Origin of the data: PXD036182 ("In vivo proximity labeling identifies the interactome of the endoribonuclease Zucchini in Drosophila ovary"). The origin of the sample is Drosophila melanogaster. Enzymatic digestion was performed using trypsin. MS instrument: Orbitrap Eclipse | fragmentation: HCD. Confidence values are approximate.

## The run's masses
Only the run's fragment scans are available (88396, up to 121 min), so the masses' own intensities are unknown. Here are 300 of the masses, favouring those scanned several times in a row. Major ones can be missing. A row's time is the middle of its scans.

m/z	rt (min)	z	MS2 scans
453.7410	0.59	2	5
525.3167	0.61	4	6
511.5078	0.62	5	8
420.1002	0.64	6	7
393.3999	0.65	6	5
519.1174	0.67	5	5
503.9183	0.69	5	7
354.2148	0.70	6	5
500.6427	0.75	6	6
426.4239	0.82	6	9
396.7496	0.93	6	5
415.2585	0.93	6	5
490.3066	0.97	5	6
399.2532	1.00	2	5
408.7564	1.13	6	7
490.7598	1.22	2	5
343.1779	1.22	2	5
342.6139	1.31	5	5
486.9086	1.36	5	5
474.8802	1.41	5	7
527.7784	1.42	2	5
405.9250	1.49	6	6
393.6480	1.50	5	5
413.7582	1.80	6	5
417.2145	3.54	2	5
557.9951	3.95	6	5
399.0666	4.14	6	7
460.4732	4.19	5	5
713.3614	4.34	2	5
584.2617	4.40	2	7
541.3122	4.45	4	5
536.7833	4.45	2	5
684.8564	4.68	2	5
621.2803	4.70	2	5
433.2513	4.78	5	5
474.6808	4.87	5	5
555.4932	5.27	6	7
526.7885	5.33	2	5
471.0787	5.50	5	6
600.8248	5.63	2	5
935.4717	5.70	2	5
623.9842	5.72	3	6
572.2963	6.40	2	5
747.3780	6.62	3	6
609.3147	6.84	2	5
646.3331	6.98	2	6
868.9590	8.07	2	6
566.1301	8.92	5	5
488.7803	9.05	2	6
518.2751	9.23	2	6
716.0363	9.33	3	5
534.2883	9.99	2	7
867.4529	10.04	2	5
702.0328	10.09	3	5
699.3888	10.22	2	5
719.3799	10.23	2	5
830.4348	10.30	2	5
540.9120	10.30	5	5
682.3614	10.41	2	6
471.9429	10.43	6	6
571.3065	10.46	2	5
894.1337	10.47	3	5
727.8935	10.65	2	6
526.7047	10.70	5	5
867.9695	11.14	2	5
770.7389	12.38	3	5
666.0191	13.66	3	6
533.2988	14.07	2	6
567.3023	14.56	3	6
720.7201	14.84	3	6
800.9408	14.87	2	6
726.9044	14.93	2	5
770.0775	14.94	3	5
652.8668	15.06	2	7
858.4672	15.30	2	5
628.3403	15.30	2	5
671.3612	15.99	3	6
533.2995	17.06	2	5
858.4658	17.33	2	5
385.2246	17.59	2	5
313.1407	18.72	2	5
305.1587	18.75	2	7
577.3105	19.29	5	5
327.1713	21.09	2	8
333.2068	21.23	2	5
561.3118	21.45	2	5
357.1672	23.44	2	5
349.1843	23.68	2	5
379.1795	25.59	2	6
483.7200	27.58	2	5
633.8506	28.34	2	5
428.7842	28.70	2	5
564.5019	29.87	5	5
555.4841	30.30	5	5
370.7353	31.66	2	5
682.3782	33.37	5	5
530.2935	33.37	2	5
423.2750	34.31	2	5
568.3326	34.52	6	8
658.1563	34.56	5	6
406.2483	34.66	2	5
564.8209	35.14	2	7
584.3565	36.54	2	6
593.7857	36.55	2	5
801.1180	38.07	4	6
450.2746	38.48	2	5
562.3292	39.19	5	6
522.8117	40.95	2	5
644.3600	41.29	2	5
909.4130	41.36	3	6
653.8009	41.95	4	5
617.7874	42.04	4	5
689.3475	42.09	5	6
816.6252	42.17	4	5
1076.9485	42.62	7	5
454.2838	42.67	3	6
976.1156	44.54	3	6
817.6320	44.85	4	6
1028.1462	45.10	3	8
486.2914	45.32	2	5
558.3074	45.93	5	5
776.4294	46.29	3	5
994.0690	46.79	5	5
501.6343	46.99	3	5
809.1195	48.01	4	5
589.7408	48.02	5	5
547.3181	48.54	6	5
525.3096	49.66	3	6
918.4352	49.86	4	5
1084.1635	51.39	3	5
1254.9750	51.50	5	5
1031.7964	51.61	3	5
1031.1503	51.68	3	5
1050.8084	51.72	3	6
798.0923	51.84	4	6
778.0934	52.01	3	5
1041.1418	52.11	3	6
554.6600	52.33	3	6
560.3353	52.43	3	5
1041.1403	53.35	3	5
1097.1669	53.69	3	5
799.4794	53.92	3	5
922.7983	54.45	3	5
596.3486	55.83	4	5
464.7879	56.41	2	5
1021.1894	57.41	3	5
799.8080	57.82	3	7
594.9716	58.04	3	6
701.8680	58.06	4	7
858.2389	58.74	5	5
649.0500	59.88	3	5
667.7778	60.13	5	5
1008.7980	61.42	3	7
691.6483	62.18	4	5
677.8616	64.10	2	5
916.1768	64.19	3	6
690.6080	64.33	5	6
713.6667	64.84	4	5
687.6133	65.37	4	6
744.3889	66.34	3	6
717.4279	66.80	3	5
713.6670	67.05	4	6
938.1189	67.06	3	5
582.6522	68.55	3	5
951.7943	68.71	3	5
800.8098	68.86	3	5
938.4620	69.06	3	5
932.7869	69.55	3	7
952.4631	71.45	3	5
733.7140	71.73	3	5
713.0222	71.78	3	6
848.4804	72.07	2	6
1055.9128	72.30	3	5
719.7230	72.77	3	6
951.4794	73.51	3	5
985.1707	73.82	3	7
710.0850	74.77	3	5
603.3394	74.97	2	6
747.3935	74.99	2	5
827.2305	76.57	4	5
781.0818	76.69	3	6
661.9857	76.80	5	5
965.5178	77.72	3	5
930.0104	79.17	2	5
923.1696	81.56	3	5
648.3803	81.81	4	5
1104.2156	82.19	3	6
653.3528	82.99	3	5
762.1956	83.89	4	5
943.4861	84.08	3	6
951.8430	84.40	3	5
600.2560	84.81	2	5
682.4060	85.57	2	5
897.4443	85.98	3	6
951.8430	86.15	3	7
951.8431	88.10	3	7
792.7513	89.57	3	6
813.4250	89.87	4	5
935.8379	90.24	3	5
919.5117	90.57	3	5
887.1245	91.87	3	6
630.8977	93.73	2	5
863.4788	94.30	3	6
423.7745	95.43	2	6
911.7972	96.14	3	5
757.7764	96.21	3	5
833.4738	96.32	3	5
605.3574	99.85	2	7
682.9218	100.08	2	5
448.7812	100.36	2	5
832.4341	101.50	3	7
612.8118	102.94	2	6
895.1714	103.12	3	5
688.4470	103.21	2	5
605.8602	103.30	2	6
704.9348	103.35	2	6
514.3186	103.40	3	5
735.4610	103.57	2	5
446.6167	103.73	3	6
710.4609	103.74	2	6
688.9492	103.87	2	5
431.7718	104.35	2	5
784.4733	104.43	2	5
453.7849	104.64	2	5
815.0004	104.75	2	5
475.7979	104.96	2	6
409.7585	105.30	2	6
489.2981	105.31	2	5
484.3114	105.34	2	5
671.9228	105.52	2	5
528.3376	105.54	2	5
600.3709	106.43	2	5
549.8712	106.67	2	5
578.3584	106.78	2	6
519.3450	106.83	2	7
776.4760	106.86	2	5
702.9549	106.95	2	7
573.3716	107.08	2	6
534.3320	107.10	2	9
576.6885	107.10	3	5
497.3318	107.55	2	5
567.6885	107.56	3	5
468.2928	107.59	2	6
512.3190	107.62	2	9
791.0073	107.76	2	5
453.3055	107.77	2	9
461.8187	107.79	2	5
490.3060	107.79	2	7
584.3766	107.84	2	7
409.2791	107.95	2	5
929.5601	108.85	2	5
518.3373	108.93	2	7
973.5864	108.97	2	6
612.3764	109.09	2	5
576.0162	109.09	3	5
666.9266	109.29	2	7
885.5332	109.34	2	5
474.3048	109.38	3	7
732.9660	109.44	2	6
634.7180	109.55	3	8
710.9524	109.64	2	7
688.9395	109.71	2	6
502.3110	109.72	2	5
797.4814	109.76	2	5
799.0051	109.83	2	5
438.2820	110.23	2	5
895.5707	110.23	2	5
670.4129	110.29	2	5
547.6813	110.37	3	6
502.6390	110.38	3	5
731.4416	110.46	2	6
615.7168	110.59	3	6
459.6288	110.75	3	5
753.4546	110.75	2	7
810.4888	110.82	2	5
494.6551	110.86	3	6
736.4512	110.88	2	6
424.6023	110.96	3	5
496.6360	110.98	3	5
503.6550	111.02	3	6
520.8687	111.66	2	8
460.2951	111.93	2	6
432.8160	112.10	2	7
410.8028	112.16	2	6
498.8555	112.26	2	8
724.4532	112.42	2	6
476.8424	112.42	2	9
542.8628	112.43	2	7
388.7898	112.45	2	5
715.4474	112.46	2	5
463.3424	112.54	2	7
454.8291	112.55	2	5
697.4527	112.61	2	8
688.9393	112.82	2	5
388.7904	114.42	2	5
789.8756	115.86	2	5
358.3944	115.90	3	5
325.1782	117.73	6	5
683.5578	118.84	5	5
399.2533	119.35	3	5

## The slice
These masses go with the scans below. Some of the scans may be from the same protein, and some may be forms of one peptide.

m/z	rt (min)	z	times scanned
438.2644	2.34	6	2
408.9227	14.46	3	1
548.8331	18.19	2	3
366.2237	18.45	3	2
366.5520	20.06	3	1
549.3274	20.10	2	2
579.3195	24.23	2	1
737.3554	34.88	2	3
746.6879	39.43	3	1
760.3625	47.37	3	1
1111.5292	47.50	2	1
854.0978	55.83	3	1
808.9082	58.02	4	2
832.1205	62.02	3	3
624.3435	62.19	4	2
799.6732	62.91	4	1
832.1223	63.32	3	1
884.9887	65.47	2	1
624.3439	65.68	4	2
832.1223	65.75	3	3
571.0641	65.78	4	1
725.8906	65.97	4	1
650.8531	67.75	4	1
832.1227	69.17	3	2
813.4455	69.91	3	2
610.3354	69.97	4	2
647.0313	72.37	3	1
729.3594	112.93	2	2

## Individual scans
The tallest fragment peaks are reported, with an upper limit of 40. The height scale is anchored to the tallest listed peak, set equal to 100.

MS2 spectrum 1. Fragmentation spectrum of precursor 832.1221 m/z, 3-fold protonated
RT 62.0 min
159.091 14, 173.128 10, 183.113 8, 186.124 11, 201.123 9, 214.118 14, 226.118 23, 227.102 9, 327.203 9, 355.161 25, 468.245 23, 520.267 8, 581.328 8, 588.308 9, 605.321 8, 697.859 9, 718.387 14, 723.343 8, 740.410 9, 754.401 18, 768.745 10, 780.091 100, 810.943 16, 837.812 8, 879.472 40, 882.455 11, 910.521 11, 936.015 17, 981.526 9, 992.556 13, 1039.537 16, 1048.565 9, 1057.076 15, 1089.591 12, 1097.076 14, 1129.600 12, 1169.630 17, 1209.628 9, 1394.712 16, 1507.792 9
Peaks accounted for: int. IS-CO = 173.128, int. IS-H2O = 183.113, int. IS = 201.123, int. PQ = 226.118, int. PQE = 355.161, int. PQEI = 468.245, y11 2+ = 520.267, int. PQEII = 581.328, y7 = 588.308, y13 2+ = 605.321, y15 2+ = 697.859, int. PQEIIH = 718.387, y16 2+ = 754.401, y23 3+ = 780.091, y17 2+ = 810.943, y18 2+ = 879.472, y19 2+ = 936.015, y20 2+ = 992.556, y21-NH3 2+ = 1048.565, y21 2+ = 1057.076, y23 2+ = 1169.630, y13 = 1209.628, y15 = 1394.712, y16 = 1507.792
Call: GVPQEIIHLIGQGISAH[+57.0215]VAGAAGNK
Estimated probability: 35%
Protein: Vitellogenin-3 (Yp3, P06607), if the peptide is right

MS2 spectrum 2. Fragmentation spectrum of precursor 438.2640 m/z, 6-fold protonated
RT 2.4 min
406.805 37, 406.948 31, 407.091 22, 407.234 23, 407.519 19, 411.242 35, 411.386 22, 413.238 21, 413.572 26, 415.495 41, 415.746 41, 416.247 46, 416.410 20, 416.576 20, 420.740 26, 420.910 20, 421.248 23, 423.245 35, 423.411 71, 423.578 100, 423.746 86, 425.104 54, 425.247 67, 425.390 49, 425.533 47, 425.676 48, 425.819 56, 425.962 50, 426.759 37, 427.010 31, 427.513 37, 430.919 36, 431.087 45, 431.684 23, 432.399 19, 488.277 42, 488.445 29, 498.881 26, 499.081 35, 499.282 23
Peaks accounted for: -
Call: unidentified

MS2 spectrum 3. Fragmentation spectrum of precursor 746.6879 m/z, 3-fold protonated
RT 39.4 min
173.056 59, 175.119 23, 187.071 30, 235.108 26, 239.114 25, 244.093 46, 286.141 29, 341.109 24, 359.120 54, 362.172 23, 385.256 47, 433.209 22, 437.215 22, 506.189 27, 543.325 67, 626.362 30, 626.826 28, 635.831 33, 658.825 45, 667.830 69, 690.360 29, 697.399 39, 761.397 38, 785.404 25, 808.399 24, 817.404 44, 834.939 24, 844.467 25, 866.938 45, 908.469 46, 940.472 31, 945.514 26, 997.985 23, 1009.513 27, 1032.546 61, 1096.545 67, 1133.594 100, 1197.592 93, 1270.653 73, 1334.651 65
Peaks accounted for: b2 = 173.056, y1 = 175.119, int. DA = 187.071, int. HT = 239.114, b3 = 244.093, int. VDA = 286.141, b4-H2O = 341.109, b4 = 359.120, int. DFV = 362.172, y3 = 385.256, int. ADFV = 433.209, int. DAIH = 437.215, b5 = 506.189, y5 = 543.325, y6-CH4SO = 626.362, y12-CH4SO 2+ = 635.831, y12-H2O 2+ = 658.825, y12 2+ = 667.830, y6 = 690.360, y7-CH4SO = 697.399, y7 = 761.397, y15-CH4SO 2+ = 785.404, y15-H2O 2+ = 808.399, y15 2+ = 817.404, y16-CH4SO 2+ = 834.939, y8-CH4SO = 844.467, y16 2+ = 866.938, y8 = 908.469, y17 2+ = 940.472, y9-CH4SO = 945.514, y18 2+ = 997.985, y9 = 1009.513, y10-CH4SO = 1032.546, y10 = 1096.545, y11-CH4SO = 1133.594, y11 = 1197.592, y12-CH4SO = 1270.653, y12 = 1334.651
Call: GDADFVDAIHTSTFAM[+15.9949]GTPIR
Estimated probability: 99%
Protein: Vitellogenin-3 (Yp3, P06607)

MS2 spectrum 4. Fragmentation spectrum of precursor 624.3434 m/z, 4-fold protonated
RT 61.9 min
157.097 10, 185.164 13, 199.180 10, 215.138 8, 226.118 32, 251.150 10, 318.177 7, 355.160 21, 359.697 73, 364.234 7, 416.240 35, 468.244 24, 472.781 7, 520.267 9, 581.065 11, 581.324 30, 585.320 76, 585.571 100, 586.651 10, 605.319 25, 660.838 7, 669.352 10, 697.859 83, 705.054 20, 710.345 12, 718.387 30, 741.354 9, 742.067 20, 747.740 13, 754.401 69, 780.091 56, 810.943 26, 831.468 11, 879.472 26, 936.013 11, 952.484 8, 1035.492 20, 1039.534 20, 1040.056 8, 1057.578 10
Peaks accounted for: b2 = 157.097, int. PQ = 226.118, int. IH = 251.150, y3 = 318.177, int. PQE = 355.160, int. IIH = 364.234, int. PQEI = 468.244, y11 2+ = 520.267, int. PQEII = 581.324, y23 4+ = 585.320, y23 4+ isotope = 585.571, y18 3+ = 586.651, y13 2+ = 605.319, y14-NH3 2+ = 660.838, y14 2+ = 669.352, y15 2+ = 697.859, y21 3+ = 705.054, int. PQEIIH = 718.387, y22 3+ = 747.740, y16 2+ = 754.401, y23 3+ = 780.091, y17 2+ = 810.943, y18 2+ = 879.472, y19 2+ = 936.013, y11 = 1039.534
Call: GVPQEIIHLIGQGISAH[+57.0215]VAGAAGNK
Estimated probability: 65%
Protein: Vitellogenin-3 (Yp3, P06607), if the peptide is right

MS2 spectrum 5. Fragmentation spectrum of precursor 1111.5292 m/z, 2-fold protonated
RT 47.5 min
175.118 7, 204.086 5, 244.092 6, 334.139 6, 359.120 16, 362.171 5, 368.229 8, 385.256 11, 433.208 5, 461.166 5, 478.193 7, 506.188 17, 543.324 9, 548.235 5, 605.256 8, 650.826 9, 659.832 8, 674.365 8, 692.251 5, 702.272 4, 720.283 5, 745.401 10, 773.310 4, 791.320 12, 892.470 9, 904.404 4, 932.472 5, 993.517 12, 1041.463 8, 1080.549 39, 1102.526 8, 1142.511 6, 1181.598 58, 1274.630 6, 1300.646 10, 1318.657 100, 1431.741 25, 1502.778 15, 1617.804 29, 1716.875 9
Compared with scan 3, the neutral mass is about 16.00 Da lighter. The peaks in common include that scan's b3, b4, b5, y1, y3 and y5. Moved by the same mass: scan 3's y6 to 674.365, y7 to 745.401, y8 to 892.470, y9 to 993.517, y10 to 1080.549.
Peaks accounted for: y1 = 175.118, b3 = 244.092, int. ADF = 334.139, b4 = 359.120, int. DFV = 362.171, y3-NH3 = 368.229, y3 = 385.256, int. ADFV = 433.208, a5 = 478.193, b5 = 506.188, y5 = 543.324, b6 = 605.256, y12-H2O 2+ = 650.826, y12 2+ = 659.832, y6 = 674.365, b7-H2O = 702.272, b7 = 720.283, y7 = 745.401, b8-H2O = 773.310, b8 = 791.320, y8 = 892.470, b9 = 904.404, y17 2+ = 932.472, y9 = 993.517, b10 = 1041.463, y10 = 1080.549, precursor-H2O 2+ = 1102.526, b11 = 1142.511, y11 = 1181.598, y12-H2O = 1300.646, y12 = 1318.657, y13 = 1431.741, y14 = 1502.778, y15 = 1617.804, y16 = 1716.875
Call: GDADFVDAIHTSTFAMGTPIR
Estimated probability: 99%
Protein: Vitellogenin-3 (Yp3, P06607)

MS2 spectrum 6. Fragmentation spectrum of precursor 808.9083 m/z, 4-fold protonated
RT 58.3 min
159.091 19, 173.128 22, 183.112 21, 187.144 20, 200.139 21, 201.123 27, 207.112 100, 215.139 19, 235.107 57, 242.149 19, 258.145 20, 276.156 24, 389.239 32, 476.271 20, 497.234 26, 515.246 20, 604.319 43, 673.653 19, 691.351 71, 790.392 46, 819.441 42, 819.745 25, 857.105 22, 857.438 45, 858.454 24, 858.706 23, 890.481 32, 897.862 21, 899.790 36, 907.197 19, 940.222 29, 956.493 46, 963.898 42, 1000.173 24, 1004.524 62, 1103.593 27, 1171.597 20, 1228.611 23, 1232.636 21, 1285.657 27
Peaks accounted for: int. AK = 200.139, a2 = 207.112, b2 = 235.107, int. LQ = 242.149, y5 = 604.319, y6 = 691.351, y7 = 819.441, y22 3+ = 857.105, y22 3+ isotope = 857.438, y8 = 890.481, y23 3+ = 899.790, y25 3+ = 956.493, y26 3+ = 1000.173, y9 = 1004.524, y10 = 1103.593, y21 2+ = 1228.611, y11 = 1232.636
Call: AYMGLQIDYDLRGDYILEVNAKSPFGQR
Estimated probability: 90%
Protein: Vitellogenin-3 (Yp3, P06607)

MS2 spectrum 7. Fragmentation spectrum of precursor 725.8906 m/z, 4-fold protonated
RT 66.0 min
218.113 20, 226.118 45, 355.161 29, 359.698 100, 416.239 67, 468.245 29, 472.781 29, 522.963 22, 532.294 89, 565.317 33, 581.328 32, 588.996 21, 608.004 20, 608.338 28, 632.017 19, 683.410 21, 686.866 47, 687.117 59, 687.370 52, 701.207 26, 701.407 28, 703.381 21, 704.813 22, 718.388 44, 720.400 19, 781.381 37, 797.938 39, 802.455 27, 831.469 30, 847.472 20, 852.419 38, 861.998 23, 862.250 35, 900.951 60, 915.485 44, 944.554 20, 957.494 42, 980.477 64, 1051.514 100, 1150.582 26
Peaks accounted for: y2 = 218.113, int. PQE = 355.161, int. PQEI = 468.245, int. PQEII = 581.328, y27 4+ = 686.866, y27 4+ isotope = 687.117, y27 4+ 2nd isotope = 687.370, int. PQEIIH = 718.388, y7 = 781.381, y8 = 852.419, y19 2+ = 900.951, y27 3+ = 915.485, y20 2+ = 957.494, y10 = 980.477, y11 = 1051.514, y12 = 1150.582
Call: GVPQEIIHLIGQGISAHVAGAAGNKYTAQ
Estimated probability: 90%
Protein: Vitellogenin-3 (Yp3, P06607)

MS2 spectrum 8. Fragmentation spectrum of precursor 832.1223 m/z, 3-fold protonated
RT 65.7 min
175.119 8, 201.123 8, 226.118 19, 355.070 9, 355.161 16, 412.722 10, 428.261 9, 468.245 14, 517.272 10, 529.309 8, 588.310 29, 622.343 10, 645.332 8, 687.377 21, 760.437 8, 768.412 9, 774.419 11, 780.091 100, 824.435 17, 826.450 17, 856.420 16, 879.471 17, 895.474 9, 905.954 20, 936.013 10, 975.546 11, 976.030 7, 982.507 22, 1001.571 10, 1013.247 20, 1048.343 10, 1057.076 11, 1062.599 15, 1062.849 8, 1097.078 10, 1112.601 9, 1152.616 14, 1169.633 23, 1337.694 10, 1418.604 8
Peaks accounted for: int. PQE = 355.161, y9 2+ = 412.722, int. PQEI = 468.245, y6 = 517.272, y7 = 588.310, y8 = 687.377, y23 3+ = 780.091, y9 = 824.435, precursor-NH3 3+ = 826.450, y18 2+ = 879.471, y10 = 895.474, y19 2+ = 936.013, y11 = 982.507, y21 2+ = 1057.076, y22-NH3 2+ = 1112.601, y13 = 1152.616, y23 2+ = 1169.633, y15 = 1337.694
Call: GVPQEIIH[+57.0215]LIGQGISAHVAGAAGNK
Estimated probability: 70%
Protein: Vitellogenin-3 (Yp3, P06607), if the peptide is right

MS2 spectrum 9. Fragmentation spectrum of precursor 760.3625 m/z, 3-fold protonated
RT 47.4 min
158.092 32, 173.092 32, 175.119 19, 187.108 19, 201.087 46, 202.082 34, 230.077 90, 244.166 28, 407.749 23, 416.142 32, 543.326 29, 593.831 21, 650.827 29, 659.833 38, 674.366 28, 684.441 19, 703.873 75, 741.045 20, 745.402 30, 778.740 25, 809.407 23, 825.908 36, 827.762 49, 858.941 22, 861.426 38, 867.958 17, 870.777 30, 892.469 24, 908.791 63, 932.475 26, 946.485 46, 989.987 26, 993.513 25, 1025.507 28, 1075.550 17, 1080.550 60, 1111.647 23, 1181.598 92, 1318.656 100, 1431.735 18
Against scan 5, this peptide measures about 57.02 Da heavier. Shared peaks include scan 5's y8, y9, y10, y11, y12, y12 2+, y13 and y17 2+. Moved by the same mass: scan 5's b4 to 416.142.
Peaks accounted for: y1-NH3 = 158.092, y1 = 175.119, a2 = 202.082, b2 = 230.077, b4 = 416.142, y5 = 543.326, y12-H2O 2+ = 650.827, y12 2+ = 659.833, y6 = 674.366, y7 = 745.402, y15 2+ = 809.407, y16 2+ = 858.941, y8 = 892.469, y17 2+ = 932.475, y18 2+ = 989.987, y9 = 993.513, y19 2+ = 1025.507, y10 = 1080.550, y11 = 1181.598, y12 = 1318.656, y13 = 1431.735
Call: [+57.0215]-GDADFVDAIHTSTFAMGTPIR
Estimated probability: 60%
Other candidates: GD[+57.0215]ADFVDAIHTSTFAMGTPIR (confidence 5%)
Protein: Vitellogenin-3 (Yp3, P06607), if the peptide is right

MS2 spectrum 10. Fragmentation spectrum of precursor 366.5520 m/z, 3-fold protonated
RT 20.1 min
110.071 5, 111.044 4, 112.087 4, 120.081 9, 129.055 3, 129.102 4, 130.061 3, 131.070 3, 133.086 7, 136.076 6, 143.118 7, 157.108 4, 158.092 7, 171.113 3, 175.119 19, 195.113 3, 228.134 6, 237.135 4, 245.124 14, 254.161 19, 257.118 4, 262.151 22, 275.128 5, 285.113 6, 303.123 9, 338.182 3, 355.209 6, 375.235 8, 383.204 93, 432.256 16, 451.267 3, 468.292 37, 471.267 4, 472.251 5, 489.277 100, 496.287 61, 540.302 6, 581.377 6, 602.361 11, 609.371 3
Peaks accounted for: imm(R-NH3) = 112.087, int. LG-CO = 143.118, y1-H2O = 157.108, y1-NH3 = 158.092, int. LG = 171.113, y1 = 175.119, int. LGG = 228.134, b2-NH3 = 237.135, y2-NH3 = 245.124, b2 = 254.161, y2 = 262.151, a3 = 355.209, y3 = 375.235, b3 = 383.204, y4 = 432.256, a4 = 468.292, y5-NH3 = 472.251, y5 = 489.277, b4 = 496.287, a5 = 581.377, y6 = 602.361, b5 = 609.371
Call: RPQ[+0.9840]ILGGLSR
Estimated probability: 99%
Protein: Vitellogenin-3 (Yp3, P06607)

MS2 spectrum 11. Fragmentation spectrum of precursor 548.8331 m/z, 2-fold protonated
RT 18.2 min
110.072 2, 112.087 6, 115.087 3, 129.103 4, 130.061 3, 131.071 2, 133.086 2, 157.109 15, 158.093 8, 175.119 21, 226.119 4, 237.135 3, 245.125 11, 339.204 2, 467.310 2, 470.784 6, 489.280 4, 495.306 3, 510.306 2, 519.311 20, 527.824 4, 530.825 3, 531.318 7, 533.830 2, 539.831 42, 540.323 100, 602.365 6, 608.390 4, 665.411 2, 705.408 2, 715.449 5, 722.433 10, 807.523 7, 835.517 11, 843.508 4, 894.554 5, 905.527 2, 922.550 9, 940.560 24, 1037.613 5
Against scan 10, this peptide measures about 0.98 Da lighter. Recurring here: that scan's y1, y5 and y6. Moved by the same mass: that scan's b4 to 495.306, b5 to 608.390.
Peaks accounted for: imm(R-NH3) = 112.087, y1-H2O = 157.109, y1-NH3 = 158.093, y1 = 175.119, int. PQ = 226.119, b2-NH3 = 237.135, y2-NH3 = 245.125, int. PQI = 339.204, a4 = 467.310, y9 2+ = 470.784, y5 = 489.280, b4 = 495.306, precursor-H2O 2+ = 539.831, precursor-NH3 2+ = 540.323, y6 = 602.365, b5 = 608.390, b6 = 665.411, b7-NH3 = 705.408, y7 = 715.449, b7 = 722.433, a8 = 807.523, b8 = 835.517, y8 = 843.508, a9 = 894.554, b9-NH3 = 905.527, b9 = 922.550, y9 = 940.560
Call: RPQILGGLSR
Estimated probability: 99%
Protein: Vitellogenin-3 (Yp3, P06607)

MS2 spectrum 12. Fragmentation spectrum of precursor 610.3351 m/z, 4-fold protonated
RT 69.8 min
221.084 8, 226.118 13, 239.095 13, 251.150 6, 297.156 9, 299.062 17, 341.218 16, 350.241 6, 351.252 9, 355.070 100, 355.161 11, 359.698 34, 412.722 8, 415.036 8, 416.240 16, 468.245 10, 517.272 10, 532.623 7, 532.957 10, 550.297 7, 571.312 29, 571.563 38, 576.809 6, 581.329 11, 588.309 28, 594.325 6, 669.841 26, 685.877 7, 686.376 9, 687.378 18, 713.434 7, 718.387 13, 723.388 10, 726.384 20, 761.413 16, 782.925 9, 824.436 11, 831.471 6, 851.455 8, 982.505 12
Against scan 7, the neutral mass is about 462.22 Da lighter. Moved by the same mass, divided by the ion's charge: scan 7's y19 2+ to 669.841 (y15 2+ here), y20 2+ to 726.384 (y16 2+ here), y27 3+ to 761.413 (y23 3+ here), y27 4+ to 571.312 (y23 4+ here).
Peaks accounted for: int. PQE = 355.161, y9 2+ = 412.722, int. PQEI = 468.245, y6 = 517.272, y23 4+ = 571.312, y23 4+ isotope = 571.563, y13 2+ = 576.809, int. PQEII = 581.329, y7 = 588.309, y15 2+ = 669.841, y21 3+ = 686.376, y8 = 687.378, int. PQEIIH = 718.387, y16 2+ = 726.384, y23 3+ = 761.413, y17 2+ = 782.925, y9 = 824.436, y18 2+ = 851.455, y11 = 982.505
Call: GVPQEIIHLIGQ[+0.9840]GISAHVAGAAGNK
Estimated probability: 95%
Protein: Vitellogenin-3 (Yp3, P06607)

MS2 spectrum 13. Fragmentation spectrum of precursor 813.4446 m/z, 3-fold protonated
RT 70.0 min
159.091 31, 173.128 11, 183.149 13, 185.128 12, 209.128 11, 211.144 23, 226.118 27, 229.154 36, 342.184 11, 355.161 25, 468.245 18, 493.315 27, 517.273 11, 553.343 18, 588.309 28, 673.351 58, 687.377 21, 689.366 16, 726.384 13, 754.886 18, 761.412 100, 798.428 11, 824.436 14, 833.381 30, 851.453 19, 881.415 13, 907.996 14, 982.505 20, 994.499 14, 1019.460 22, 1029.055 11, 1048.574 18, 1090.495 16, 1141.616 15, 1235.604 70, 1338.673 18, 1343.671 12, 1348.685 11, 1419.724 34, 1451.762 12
The same neutral mass as scan 12, at another charge and at about the same time. Recurring here: that scan's y6, y7, y8, y9, y11, y16 2+, y18 2+ and y23 3+.
Peaks accounted for: int. PQE = 355.161, int. PQEI = 468.245, y6 = 517.273, y7 = 588.309, y8 = 687.377, y16 2+ = 726.384, y23 3+ = 761.412, y9 = 824.436, y18 2+ = 851.453, y19 2+ = 907.996, y11 = 982.505, y21 2+ = 1029.055, y23 2+ = 1141.616, y15 = 1338.673, y16 = 1451.762
Call: GVPQEIIHLIGQ[+0.9840]GISAHVAGAAGNK
Estimated probability: 85%
Protein: Vitellogenin-3 (Yp3, P06607)

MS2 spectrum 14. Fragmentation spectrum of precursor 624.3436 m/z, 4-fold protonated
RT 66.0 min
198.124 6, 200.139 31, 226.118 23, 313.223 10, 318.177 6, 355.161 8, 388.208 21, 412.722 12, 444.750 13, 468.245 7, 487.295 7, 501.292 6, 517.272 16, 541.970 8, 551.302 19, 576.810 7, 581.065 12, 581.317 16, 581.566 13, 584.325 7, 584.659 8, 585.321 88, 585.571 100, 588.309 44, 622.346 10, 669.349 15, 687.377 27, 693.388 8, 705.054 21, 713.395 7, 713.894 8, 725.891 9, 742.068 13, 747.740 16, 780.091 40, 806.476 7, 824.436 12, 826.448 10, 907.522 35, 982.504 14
Peaks accounted for: y3 = 318.177, int. PQE = 355.161, y9 2+ = 412.722, int. PQEI = 468.245, y6 = 517.272, y13 2+ = 576.810, y7 = 588.309, y15 2+ = 669.349, y8 = 687.377, y16 2+ = 725.891, y9 = 824.436, y11 = 982.504
Call: [+57.0215]-GVPQEIIHLIGQGISAHVAGAAGNK
Estimated probability: 35%
Other candidates: GVPQEIIH[+57.0215]LIGQGISAHVAGAAGNK (confidence 30%)
Protein: Vitellogenin-3 (Yp3, P06607), if the peptide is right

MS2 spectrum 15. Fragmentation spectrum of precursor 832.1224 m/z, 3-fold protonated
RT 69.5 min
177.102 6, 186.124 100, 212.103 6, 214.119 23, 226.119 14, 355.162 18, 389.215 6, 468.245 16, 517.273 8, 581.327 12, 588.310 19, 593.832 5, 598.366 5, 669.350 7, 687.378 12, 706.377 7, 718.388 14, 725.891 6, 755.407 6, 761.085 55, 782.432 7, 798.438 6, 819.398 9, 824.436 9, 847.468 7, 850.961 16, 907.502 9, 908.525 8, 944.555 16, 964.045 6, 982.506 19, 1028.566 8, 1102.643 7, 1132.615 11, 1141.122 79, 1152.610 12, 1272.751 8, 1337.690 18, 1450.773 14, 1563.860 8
Relative to scan 13, this peptide measures about 56.03 Da heavier. Recurring here: that scan's y6, y7, y8, y9 and y11.
Peaks accounted for: a2 = 186.124, b2 = 214.119, int. PQ = 226.119, int. PQE = 355.162, y4 = 389.215, int. PQEI = 468.245, y6 = 517.273, int. PQEII = 581.327, y7 = 588.310, y15 2+ = 669.350, y8 = 687.378, int. PQEIIH = 718.388, y16 2+ = 725.891, y23 3+ = 761.085, y17 2+ = 782.432, y9 = 824.436, y18 2+ = 850.961, y19 2+ = 907.502, y20 2+ = 964.045, y11 = 982.506, y21 2+ = 1028.566, y23-NH3 2+ = 1132.615, y23 2+ = 1141.122, y13 = 1152.610, y15 = 1337.690, y16 = 1450.773, y17 = 1563.860
Call: [+57.0215]-GVPQEIIHLIGQGISAHVAGAAGNK
Estimated probability: 65%
Protein: Vitellogenin-3 (Yp3, P06607), if the peptide is right

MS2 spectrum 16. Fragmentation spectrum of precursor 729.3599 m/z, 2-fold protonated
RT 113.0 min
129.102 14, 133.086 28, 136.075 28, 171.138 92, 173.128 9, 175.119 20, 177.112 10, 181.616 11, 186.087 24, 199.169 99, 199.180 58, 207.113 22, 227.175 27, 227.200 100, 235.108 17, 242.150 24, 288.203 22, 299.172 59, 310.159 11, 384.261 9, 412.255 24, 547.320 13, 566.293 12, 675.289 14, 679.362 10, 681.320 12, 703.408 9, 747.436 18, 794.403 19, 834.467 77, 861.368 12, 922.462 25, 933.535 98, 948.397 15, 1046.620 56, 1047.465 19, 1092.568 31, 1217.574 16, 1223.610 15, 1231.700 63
Peaks accounted for: imm(Y) = 136.075, y1 = 175.119, a2 = 207.113, b2 = 235.108, y2 = 288.203, y4 = 566.293, y5 = 681.320, y6 = 794.403, y7 = 922.462, y9 = 1092.568, y10 = 1223.610
Call: AYMGLQIDYDLR
Estimated probability: 99%
Protein: Vitellogenin-3 (Yp3, P06607)
Probable second peptide in the scan: LIGQIVSSITASLR [z=2] - b2 = 227.175, b4 = 412.255, y5 = 547.320, y7 = 747.436, y8 = 834.467, y9 = 933.535, y10 = 1046.620, y12 = 1231.700

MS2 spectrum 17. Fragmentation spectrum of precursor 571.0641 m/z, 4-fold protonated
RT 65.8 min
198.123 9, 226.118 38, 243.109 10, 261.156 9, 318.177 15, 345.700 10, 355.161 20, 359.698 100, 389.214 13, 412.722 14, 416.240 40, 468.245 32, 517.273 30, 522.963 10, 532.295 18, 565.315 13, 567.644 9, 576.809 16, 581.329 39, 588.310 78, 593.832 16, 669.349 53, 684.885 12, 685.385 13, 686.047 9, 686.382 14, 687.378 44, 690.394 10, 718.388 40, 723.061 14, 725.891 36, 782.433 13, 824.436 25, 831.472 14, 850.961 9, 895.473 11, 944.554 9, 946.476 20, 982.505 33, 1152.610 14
Compared with scan 12, the neutral mass is about 157.08 Da lighter. Shared peaks include scan 12's y6, y7, y8, y9, y9 2+, y11 and y13 2+.
Peaks accounted for: a2 = 198.123, b2 = 226.118, int. GQG = 243.109, y2 = 261.156, y3 = 318.177, b3 = 355.161, b6 2+ = 359.698, y4 = 389.214, y9 2+ = 412.722, b7 2+ = 416.240, b4 = 468.245, y6 = 517.273, b15 3+ = 532.295, y18 3+ = 567.644, y13 2+ = 576.809, b5 = 581.329, y7 = 588.310, b11 2+ = 593.832, y15 2+ = 669.349, b13-H2O 2+ = 684.885, b13-H2O 2+ isotope = 685.385, y21 3+ = 686.047, y21 3+ isotope = 686.382, y8 = 687.378, a6 = 690.394, b6 = 718.388, y16 2+ = 725.891, y17 2+ = 782.433, y9 = 824.436, b7 = 831.472, y18 2+ = 850.961, y10 = 895.473, b8 = 944.554, y11 = 982.505, y13 = 1152.610
Call: PQEIIHLIGQGISAHVAGAAGNK
Estimated probability: 99%
Protein: Vitellogenin-3 (Yp3, P06607)

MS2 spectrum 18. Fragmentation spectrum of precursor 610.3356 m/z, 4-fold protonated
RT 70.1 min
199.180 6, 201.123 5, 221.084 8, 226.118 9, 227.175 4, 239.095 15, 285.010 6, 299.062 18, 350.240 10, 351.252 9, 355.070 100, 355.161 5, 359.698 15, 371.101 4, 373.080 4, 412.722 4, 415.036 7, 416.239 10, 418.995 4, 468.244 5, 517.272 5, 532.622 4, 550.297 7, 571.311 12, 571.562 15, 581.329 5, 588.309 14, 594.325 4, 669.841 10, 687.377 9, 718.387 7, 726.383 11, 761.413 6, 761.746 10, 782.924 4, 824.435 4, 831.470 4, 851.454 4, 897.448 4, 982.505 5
The same neutral mass as scan 13, at another charge and at about the same time. Shared peaks include that scan's y6, y7, y8, y9, y11, y16 2+, y18 2+ and y23 3+.
Peaks accounted for: y9 2+ = 412.722, y6 = 517.272, y23 4+ = 571.311, y23 4+ isotope = 571.562, y7 = 588.309, y15 2+ = 669.841, y8 = 687.377, y16 2+ = 726.383, y23 3+ = 761.413, y23 3+ isotope = 761.746, y17 2+ = 782.924, y9 = 824.435, y18 2+ = 851.454, y11 = 982.505
Call: GVPQEIIHLIGQ[+0.9840]GISAHVAGAAGNK
Estimated probability: 85%
Protein: Vitellogenin-3 (Yp3, P06607)

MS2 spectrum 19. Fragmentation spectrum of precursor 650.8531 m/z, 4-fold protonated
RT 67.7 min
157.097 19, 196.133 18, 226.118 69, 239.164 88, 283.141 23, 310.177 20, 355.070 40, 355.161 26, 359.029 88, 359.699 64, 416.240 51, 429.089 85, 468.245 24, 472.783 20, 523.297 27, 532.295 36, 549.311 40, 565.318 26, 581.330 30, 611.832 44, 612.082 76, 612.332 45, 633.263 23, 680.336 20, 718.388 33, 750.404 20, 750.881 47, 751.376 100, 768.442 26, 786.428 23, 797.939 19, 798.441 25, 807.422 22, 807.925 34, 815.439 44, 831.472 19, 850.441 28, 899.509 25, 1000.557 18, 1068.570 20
Compared with scan 7, this peptide measures about 300.15 Da lighter. Shifted by that mass, divided by the ion's charge: scan 7's y10 to 680.336 (y7 here), y11 to 751.376 (y8 here), y12 to 850.441 (y9 here), y19 2+ to 750.881 (y16 2+ here), y20 2+ to 807.422 (y17 2+ here).
Peaks accounted for: b2 = 157.097, y2 = 310.177, int. PQE = 355.161, int. PQEI = 468.245, int. PQEII = 581.330, y24 4+ = 611.832, y24 4+ isotope = 612.082, y24 4+ 2nd isotope = 612.332, y7 = 680.336, int. PQEIIH = 718.388, y16 2+ = 750.881, y8 = 751.376, b16-H2O 2+ = 798.441, y17 2+ = 807.422, y17 2+ isotope = 807.925, y24 3+ = 815.439, y9 = 850.441
Call: GVPQEIIHLIGQGISAHVAGAAGNKY
Estimated probability: 90%
Protein: Vitellogenin-3 (Yp3, P06607)

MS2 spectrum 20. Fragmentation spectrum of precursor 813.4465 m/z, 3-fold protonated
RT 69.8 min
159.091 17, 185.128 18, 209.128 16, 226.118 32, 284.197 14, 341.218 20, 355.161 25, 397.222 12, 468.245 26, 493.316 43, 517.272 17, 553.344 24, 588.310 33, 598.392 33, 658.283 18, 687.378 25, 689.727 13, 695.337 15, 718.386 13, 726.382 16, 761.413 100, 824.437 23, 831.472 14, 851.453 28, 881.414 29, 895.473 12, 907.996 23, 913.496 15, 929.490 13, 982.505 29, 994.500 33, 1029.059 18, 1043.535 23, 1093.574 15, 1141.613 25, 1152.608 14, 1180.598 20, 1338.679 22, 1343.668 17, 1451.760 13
Same neutral mass as scan 18, at another charge and at about the same time. The peaks in common include scan 18's y6, y7, y8, y9, y11, y16 2+, y18 2+ and y23 3+.
Peaks accounted for: int. LIG = 284.197, int. PQE = 355.161, int. PQEI = 468.245, y6 = 517.272, y7 = 588.310, y8 = 687.378, int. PQEIIH = 718.386, y16 2+ = 726.382, y23 3+ = 761.413, y9 = 824.437, y18 2+ = 851.453, y10 = 895.473, y19 2+ = 907.996, y11 = 982.505, y21 2+ = 1029.059, y23 2+ = 1141.613, y13 = 1152.608, y15 = 1338.679, y16 = 1451.760
Call: GVPQEIIHLIGQ[+0.9840]GISAHVAGAAGNK
Estimated probability: 95%
Protein: Vitellogenin-3 (Yp3, P06607)

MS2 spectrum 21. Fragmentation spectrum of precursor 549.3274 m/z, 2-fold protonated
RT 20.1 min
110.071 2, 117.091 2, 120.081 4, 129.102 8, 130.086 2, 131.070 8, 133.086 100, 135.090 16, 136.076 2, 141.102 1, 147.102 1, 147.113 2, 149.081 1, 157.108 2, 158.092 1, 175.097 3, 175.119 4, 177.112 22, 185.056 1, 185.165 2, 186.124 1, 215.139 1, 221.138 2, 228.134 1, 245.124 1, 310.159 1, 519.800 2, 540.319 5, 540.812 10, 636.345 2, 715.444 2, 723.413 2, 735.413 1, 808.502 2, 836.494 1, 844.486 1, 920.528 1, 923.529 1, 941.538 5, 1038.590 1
Relative to scan 11, the neutral mass is about 0.99 Da heavier. Recurring here: scan 11's y1 and y7. Moved by the same mass: that scan's b7 to 723.413, b8 to 836.494, b9 to 923.529, y8 to 844.486, y9 to 941.538.
Peaks accounted for: y1-H2O = 157.108, y1-NH3 = 158.092, y1 = 175.119, y2-NH3 = 245.124, precursor-H2O 2+ = 540.319, precursor-NH3 2+ = 540.812, y7 = 715.444, b7 = 723.413, a8 = 808.502, b8 = 836.494, y8 = 844.486, b9 = 923.529, y9 = 941.538
Call: RPQ[+0.9840]ILGGLSR
Estimated probability: 90%
Protein: Vitellogenin-3 (Yp3, P06607)

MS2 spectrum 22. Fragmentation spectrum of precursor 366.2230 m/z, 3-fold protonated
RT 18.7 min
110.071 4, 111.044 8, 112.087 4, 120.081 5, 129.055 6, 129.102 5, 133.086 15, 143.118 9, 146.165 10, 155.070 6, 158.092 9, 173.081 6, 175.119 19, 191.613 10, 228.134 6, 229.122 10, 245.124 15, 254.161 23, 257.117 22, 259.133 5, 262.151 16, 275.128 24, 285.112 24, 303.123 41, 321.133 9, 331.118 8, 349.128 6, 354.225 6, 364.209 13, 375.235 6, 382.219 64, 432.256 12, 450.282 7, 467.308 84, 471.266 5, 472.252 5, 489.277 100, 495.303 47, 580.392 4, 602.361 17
Same neutral mass as scan 11, at another charge. Recurring here: that scan's b4, y1, y5 and y6.
Peaks accounted for: imm(R-NH3) = 112.087, y1-NH3 = 158.092, y1 = 175.119, b3 2+ = 191.613, int. LGG = 228.134, y2-NH3 = 245.124, b2 = 254.161, y2 = 262.151, a3 = 354.225, b3-H2O = 364.209, y3 = 375.235, b3 = 382.219, y4 = 432.256, a4 = 467.308, y5-H2O = 471.266, y5-NH3 = 472.252, y5 = 489.277, b4 = 495.303, y6 = 602.361
Call: RPQILGGLSR
Estimated probability: 99%
Protein: Vitellogenin-3 (Yp3, P06607)

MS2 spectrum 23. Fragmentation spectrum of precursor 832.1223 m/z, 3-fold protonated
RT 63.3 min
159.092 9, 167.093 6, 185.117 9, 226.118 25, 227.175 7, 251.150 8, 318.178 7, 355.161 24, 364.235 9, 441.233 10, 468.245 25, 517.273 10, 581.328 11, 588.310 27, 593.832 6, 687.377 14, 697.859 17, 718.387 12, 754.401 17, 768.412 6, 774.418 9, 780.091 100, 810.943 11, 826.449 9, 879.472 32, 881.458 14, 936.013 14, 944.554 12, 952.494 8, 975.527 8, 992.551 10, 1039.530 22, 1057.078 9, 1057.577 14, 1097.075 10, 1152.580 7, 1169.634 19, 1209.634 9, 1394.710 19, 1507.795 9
Against scan 20, the neutral mass is about 56.03 Da heavier. Recurring here: that scan's y6, y7 and y8. Shifted by that mass, divided by the ion's charge: that scan's y15 to 1394.710, y16 to 1507.795, y16 2+ to 754.401, y18 2+ to 879.472, y19 2+ to 936.013.
Peaks accounted for: int. PQ = 226.118, int. II = 227.175, int. IH = 251.150, y3 = 318.178, int. PQE = 355.161, int. IIH = 364.235, y9 2+ = 441.233, int. PQEI = 468.245, y6 = 517.273, int. PQEII = 581.328, y7 = 588.310, y8 = 687.377, y15 2+ = 697.859, int. PQEIIH = 718.387, y16 2+ = 754.401, y23 3+ = 780.091, y17 2+ = 810.943, precursor-NH3 3+ = 826.449, y18 2+ = 879.472, y9 = 881.458, y19 2+ = 936.013, y10 = 952.494, y20 2+ = 992.551, y11 = 1039.530, y21 2+ = 1057.078, y21 2+ isotope = 1057.577, y23 2+ = 1169.634, y13 = 1209.634, y15 = 1394.710, y16 = 1507.795
Call: GVPQEIIHLIGQGISAH[+57.0215]VAGAAGNK
Estimated probability: 90%
Protein: Vitellogenin-3 (Yp3, P06607)

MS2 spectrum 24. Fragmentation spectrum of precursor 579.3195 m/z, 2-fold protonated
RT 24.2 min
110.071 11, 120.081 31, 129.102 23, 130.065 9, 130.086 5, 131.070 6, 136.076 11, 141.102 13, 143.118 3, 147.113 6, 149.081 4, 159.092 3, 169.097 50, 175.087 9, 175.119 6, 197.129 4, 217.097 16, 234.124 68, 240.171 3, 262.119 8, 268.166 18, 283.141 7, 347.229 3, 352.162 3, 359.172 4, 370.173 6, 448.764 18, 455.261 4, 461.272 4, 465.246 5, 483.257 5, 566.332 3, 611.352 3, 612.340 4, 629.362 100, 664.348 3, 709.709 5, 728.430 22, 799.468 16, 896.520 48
Peaks accounted for: imm(F) = 120.081, y1-H2O = 129.102, y1-NH3 = 130.086, int. PA-CO = 141.102, y1 = 147.113, int. PA = 169.097, int. VP = 197.129, a2 = 234.124, b2 = 262.119, int. PAV = 268.166, int. PAN = 283.141, y3 = 347.229, b3 = 359.172, int. PANS = 370.173, y9 2+ = 448.764, y4 = 461.272, int. PANSL = 483.257, y6-H2O = 611.352, y6-NH3 = 612.340, y6 = 629.362, y7 = 728.430, y8 = 799.468, y9 = 896.520
Call: NFPAVPANSLK
Estimated probability: 99%
Protein: Vitellogenin-3 (Yp3, P06607)

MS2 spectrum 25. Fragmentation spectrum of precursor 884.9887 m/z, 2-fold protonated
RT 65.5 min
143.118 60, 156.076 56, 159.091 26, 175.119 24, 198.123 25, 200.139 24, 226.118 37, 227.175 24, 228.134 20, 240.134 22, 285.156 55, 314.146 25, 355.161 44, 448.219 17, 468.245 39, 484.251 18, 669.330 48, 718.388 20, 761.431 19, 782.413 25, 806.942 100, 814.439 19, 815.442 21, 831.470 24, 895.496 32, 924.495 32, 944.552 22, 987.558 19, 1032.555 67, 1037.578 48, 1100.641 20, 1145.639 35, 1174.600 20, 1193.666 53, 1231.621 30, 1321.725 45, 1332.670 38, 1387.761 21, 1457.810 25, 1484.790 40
Compared with scan 23, this peptide measures about 725.38 Da lighter. Moved by the same mass: scan 23's y9 to 156.076 (y1 here), y11 to 314.146 (y3 here), y13 to 484.251 (y5 here), y15 to 669.330 (y7 here), y16 to 782.413 (y8 here).
Peaks accounted for: y1 = 156.076, y3 = 314.146, int. PQE = 355.161, int. PQEI = 468.245, y5 = 484.251, y7 = 669.330, int. PQEIIH = 718.388, y8 = 782.413, y15 2+ = 806.942, y9 = 895.496, b9 = 987.558, y10 = 1032.555, b10 = 1100.641, y11 = 1145.639, y13 = 1387.761
Call: GVPQEIIHLIGQGISAH
Estimated probability: 99%
Protein: Vitellogenin-3 (Yp3, P06607)

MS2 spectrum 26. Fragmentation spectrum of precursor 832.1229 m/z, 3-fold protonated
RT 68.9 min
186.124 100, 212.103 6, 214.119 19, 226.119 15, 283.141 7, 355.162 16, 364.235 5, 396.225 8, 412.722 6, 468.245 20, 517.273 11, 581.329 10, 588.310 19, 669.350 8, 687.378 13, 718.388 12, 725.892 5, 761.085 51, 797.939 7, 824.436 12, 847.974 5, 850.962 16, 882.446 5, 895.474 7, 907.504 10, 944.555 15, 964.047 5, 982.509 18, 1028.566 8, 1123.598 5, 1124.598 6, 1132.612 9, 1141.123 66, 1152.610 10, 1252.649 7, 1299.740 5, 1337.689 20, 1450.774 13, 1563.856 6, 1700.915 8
The same precursor as scan 23, but 6 min later. A modification may sit on another residue here, which would move the fragments between the two sites. The peaks in common include that scan's y6, y7 and y8.
Peaks accounted for: a2 = 186.124, b2 = 214.119, int. PQ = 226.119, int. PQE = 355.162, int. IIH = 364.235, y9 2+ = 412.722, int. PQEI = 468.245, y6 = 517.273, int. PQEII = 581.329, y7 = 588.310, y15 2+ = 669.350, y8 = 687.378, int. PQEIIH = 718.388, y16 2+ = 725.892, y23 3+ = 761.085, y9 = 824.436, y18 2+ = 850.962, y10 = 895.474, y19 2+ = 907.504, y20 2+ = 964.047, y11 = 982.509, y21 2+ = 1028.566, y23-NH3 2+ = 1132.612, y23 2+ = 1141.123, y13 = 1152.610, y15 = 1337.689, y16 = 1450.774, y17 = 1563.856, y18 = 1700.915
Call: [+57.0215]-GVPQEIIHLIGQGISAHVAGAAGNK
Estimated probability: 65%
Protein: Vitellogenin-3 (Yp3, P06607), if the peptide is right

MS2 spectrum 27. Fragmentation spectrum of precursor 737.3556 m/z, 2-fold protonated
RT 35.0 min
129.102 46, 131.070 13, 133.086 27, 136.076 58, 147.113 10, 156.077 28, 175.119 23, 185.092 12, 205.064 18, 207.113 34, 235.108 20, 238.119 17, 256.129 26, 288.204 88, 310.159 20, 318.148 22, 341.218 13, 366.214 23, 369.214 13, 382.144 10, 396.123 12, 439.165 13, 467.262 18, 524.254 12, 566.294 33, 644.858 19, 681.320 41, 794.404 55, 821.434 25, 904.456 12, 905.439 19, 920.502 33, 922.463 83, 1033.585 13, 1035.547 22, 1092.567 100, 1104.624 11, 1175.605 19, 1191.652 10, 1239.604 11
Compared with scan 16, the neutral mass is about 15.99 Da heavier. The peaks in common include scan 16's b2, y1, y2, y4, y5, y6, y7 and y9. Moved by the same mass: that scan's y10 to 1239.604.
Peaks accounted for: imm(Y) = 136.076, y1 = 175.119, int. M[+15.9949]G = 205.064, a2 = 207.113, b2 = 235.108, y2 = 288.204, int. M[+15.9949]GL = 318.148, b3 = 382.144, b4 = 439.165, y4 = 566.294, y5 = 681.320, y6 = 794.404, y7-H2O = 904.456, y7-NH3 = 905.439, y7 = 922.463, y8 = 1035.547, y9 = 1092.567, y10-CH4SO = 1175.605, y10 = 1239.604
Call: AYM[+15.9949]GLQIDYDLR
Estimated probability: 99%
Protein: Vitellogenin-3 (Yp3, P06607)

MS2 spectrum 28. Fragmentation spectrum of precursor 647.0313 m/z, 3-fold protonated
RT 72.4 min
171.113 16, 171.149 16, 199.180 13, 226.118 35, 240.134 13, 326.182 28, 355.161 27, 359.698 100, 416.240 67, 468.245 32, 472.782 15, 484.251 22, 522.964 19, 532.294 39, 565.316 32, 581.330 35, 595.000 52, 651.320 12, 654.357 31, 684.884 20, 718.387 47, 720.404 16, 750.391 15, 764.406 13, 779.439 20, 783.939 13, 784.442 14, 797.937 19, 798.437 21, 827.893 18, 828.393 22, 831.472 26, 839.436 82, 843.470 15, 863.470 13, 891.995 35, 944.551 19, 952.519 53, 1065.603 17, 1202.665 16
Against scan 25, the neutral mass is about 170.11 Da heavier. Moved by the same mass: that scan's y1 to 326.182 (y3 here), y3 to 484.251 (y5 here), y5 to 654.357 (y7 here), y7 to 839.436 (y9 here), y8 to 952.519 (y10 here).
Peaks accounted for: y2-H2O = 171.113, y3 = 326.182, int. PQE = 355.161, y10-NH3 2+ = 468.245, y5 = 484.251, int. PQEII = 581.330, y17 3+ = 595.000, y7 = 654.357, int. PQEIIH = 718.387, y8-H2O = 764.406, y15 2+ = 779.439, y9 = 839.436, y16 2+ = 843.470, y17 2+ = 891.995, y10 = 952.519, y11 = 1065.603, y12 = 1202.665
Call: GVPQEIIHLIGQGISAHVA
Estimated probability: 99%
Protein: Vitellogenin-3 (Yp3, P06607)

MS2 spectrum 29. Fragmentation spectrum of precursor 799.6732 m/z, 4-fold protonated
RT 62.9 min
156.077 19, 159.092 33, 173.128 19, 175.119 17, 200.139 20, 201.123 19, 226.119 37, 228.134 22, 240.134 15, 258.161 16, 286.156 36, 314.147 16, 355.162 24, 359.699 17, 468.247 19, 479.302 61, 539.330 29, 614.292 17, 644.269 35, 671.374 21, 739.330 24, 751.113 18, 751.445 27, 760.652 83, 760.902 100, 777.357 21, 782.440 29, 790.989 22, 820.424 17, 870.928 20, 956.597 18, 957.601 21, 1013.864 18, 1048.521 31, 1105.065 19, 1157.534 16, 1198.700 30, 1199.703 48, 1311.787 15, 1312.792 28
Compared with scan 7, the neutral mass is about 295.13 Da heavier. Moved by the same mass, divided by the ion's charge: that scan's y19 2+ to 1048.521 (y22 2+ here), y20 2+ to 1105.065 (y23 2+ here), y27 3+ to 1013.864 (y30 3+ here), y27 4+ to 760.652 (y30 4+ here).
Peaks accounted for: y1 = 156.077, y3 = 314.147, y6 = 614.292, y30 4+ = 760.652, y30 4+ isotope = 760.902, y7 = 777.357, y25 3+ = 820.424, y18 2+ = 870.928, y30 3+ = 1013.864, y22 2+ = 1048.521, y23 2+ = 1105.065
Call: GVPQEIIHLIGQGISAHVAGAAGNKYTAQTGH
Estimated probability: 90%
Protein: Vitellogenin-3 (Yp3, P06607)

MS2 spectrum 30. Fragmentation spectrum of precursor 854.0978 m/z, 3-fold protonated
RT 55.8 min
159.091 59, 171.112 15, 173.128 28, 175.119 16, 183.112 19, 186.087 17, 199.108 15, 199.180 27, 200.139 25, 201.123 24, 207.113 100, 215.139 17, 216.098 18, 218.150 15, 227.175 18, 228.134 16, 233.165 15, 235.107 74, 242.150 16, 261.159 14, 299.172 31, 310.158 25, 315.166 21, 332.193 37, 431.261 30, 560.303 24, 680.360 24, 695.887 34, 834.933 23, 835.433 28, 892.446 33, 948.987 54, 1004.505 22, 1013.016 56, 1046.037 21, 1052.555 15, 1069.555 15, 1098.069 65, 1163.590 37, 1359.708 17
Against scan 6, this peptide measures about 672.33 Da lighter. Shared peaks include scan 6's b2. Shifted by that mass, divided by the ion's charge: scan 6's y8 to 218.150 (y2 here), y9 to 332.193 (y3 here), y10 to 431.261 (y4 here), y11 to 560.303 (y5 here), y21 2+ to 892.446 (y15 2+ here).
Peaks accounted for: int. GL = 171.112, int. NA = 186.087, int. IL-CO = 199.180, y2-H2O = 200.139, y2-NH3 = 201.123, a2 = 207.113, y2 = 218.150, int. IL = 227.175, b2 = 235.107, int. LQ = 242.150, int. GLQ = 299.172, y3-NH3 = 315.166, y3 = 332.193, y4 = 431.261, y5 = 560.303, y12 2+ = 695.887, y14 2+ = 834.933, y14 2+ isotope = 835.433, y15 2+ = 892.446, y16 2+ = 948.987, y17-NH3 2+ = 1004.505, y17 2+ = 1013.016, y18 2+ = 1069.555, y19 2+ = 1098.069, y20 2+ = 1163.590
Call: AYMGLQIDYDLRGDYILEVNAK
Estimated probability: 99%
Protein: Vitellogenin-3 (Yp3, P06607)

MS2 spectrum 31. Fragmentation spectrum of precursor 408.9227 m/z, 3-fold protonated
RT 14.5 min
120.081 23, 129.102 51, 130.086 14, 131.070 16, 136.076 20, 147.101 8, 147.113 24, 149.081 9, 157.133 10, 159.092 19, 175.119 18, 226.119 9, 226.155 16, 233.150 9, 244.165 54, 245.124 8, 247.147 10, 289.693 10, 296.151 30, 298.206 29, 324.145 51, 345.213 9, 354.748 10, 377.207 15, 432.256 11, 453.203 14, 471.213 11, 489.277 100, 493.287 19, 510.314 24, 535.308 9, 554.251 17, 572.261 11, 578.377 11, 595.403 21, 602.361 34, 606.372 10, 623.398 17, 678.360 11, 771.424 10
Compared with scan 11, this peptide measures about 128.09 Da heavier. Shared peaks include scan 11's y1, y5 and y6. Moved by the same mass: that scan's b4 to 623.398 (b5 here).
Peaks accounted for: y1 = 175.119, y2-NH3 = 245.124, b4-NH3 2+ = 247.147, y4 = 432.256, y5 = 489.277, b4-NH3 = 493.287, b4 = 510.314, a5 = 595.403, y6 = 602.361, b5-NH3 = 606.372, b5 = 623.398
Call: KRPQILGGLSR
Estimated probability: 99%
Protein: Vitellogenin-3 (Yp3, P06607)

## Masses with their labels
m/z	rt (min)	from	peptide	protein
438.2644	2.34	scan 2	not assigned	-
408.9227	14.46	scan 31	KRPQILGGLSR	Yp3
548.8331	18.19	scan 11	RPQILGGLSR	Yp3
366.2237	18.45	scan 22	RPQILGGLSR	Yp3
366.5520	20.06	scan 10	RPQ[+0.9840]ILGGLSR	Yp3
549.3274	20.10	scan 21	RPQ[+0.9840]ILGGLSR	Yp3
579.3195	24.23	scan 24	NFPAVPANSLK	Yp3
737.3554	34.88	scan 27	AYM[+15.9949]GLQIDYDLR	Yp3
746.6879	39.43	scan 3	GDADFVDAIHTSTFAM[+15.9949]GTPIR	Yp3
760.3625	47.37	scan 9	[+57.0215]-GDADFVDAIHTSTFAMGTPIR (uncertain)	Yp3, if the peptide is right
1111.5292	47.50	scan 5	GDADFVDAIHTSTFAMGTPIR	Yp3
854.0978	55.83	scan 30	AYMGLQIDYDLRGDYILEVNAK	Yp3
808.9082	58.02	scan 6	AYMGLQIDYDLRGDYILEVNAKSPFGQR	Yp3
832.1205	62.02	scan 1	GVPQEIIHLIGQGISAH[+57.0215]VAGAAGNK (only a guess)	Yp3, if the peptide is right
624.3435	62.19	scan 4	GVPQEIIHLIGQGISAH[+57.0215]VAGAAGNK (uncertain)	Yp3, if the peptide is right
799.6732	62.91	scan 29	GVPQEIIHLIGQGISAHVAGAAGNKYTAQTGH	Yp3
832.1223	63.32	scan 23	GVPQEIIHLIGQGISAH[+57.0215]VAGAAGNK	Yp3
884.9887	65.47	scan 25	GVPQEIIHLIGQGISAH	Yp3
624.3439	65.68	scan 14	[+57.0215]-GVPQEIIHLIGQGISAHVAGAAGNK (only a guess)	Yp3, if the peptide is right
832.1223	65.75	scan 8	GVPQEIIH[+57.0215]LIGQGISAHVAGAAGNK (uncertain)	Yp3, if the peptide is right
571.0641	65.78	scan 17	PQEIIHLIGQGISAHVAGAAGNK	Yp3
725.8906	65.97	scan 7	GVPQEIIHLIGQGISAHVAGAAGNKYTAQ	Yp3
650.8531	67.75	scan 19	GVPQEIIHLIGQGISAHVAGAAGNKY	Yp3
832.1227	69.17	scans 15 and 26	[+57.0215]-GVPQEIIHLIGQGISAHVAGAAGNK (uncertain)	Yp3, if the peptide is right
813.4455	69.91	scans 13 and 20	GVPQEIIHLIGQ[+0.9840]GISAHVAGAAGNK	Yp3
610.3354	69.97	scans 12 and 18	GVPQEIIHLIGQ[+0.9840]GISAHVAGAAGNK	Yp3
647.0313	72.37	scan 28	GVPQEIIHLIGQGISAHVA	Yp3
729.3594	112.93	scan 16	AYMGLQIDYDLR	Yp3

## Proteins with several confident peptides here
- Scans 3, 5, 6, 7, 10, 11, 12, 13, 16, 17, 18, 19, 20, 21, 22, 23, 24, 25, 27, 28, 29, 30 and 31: 14 peptides of Vitellogenin-3 (Yp3, P06607). These scans cover residues 233-264, 280-311, 354-364 and 376-403 of its 420 residues. Scans 1, 4, 8, 9, 14, 15 and 26 may belong here too.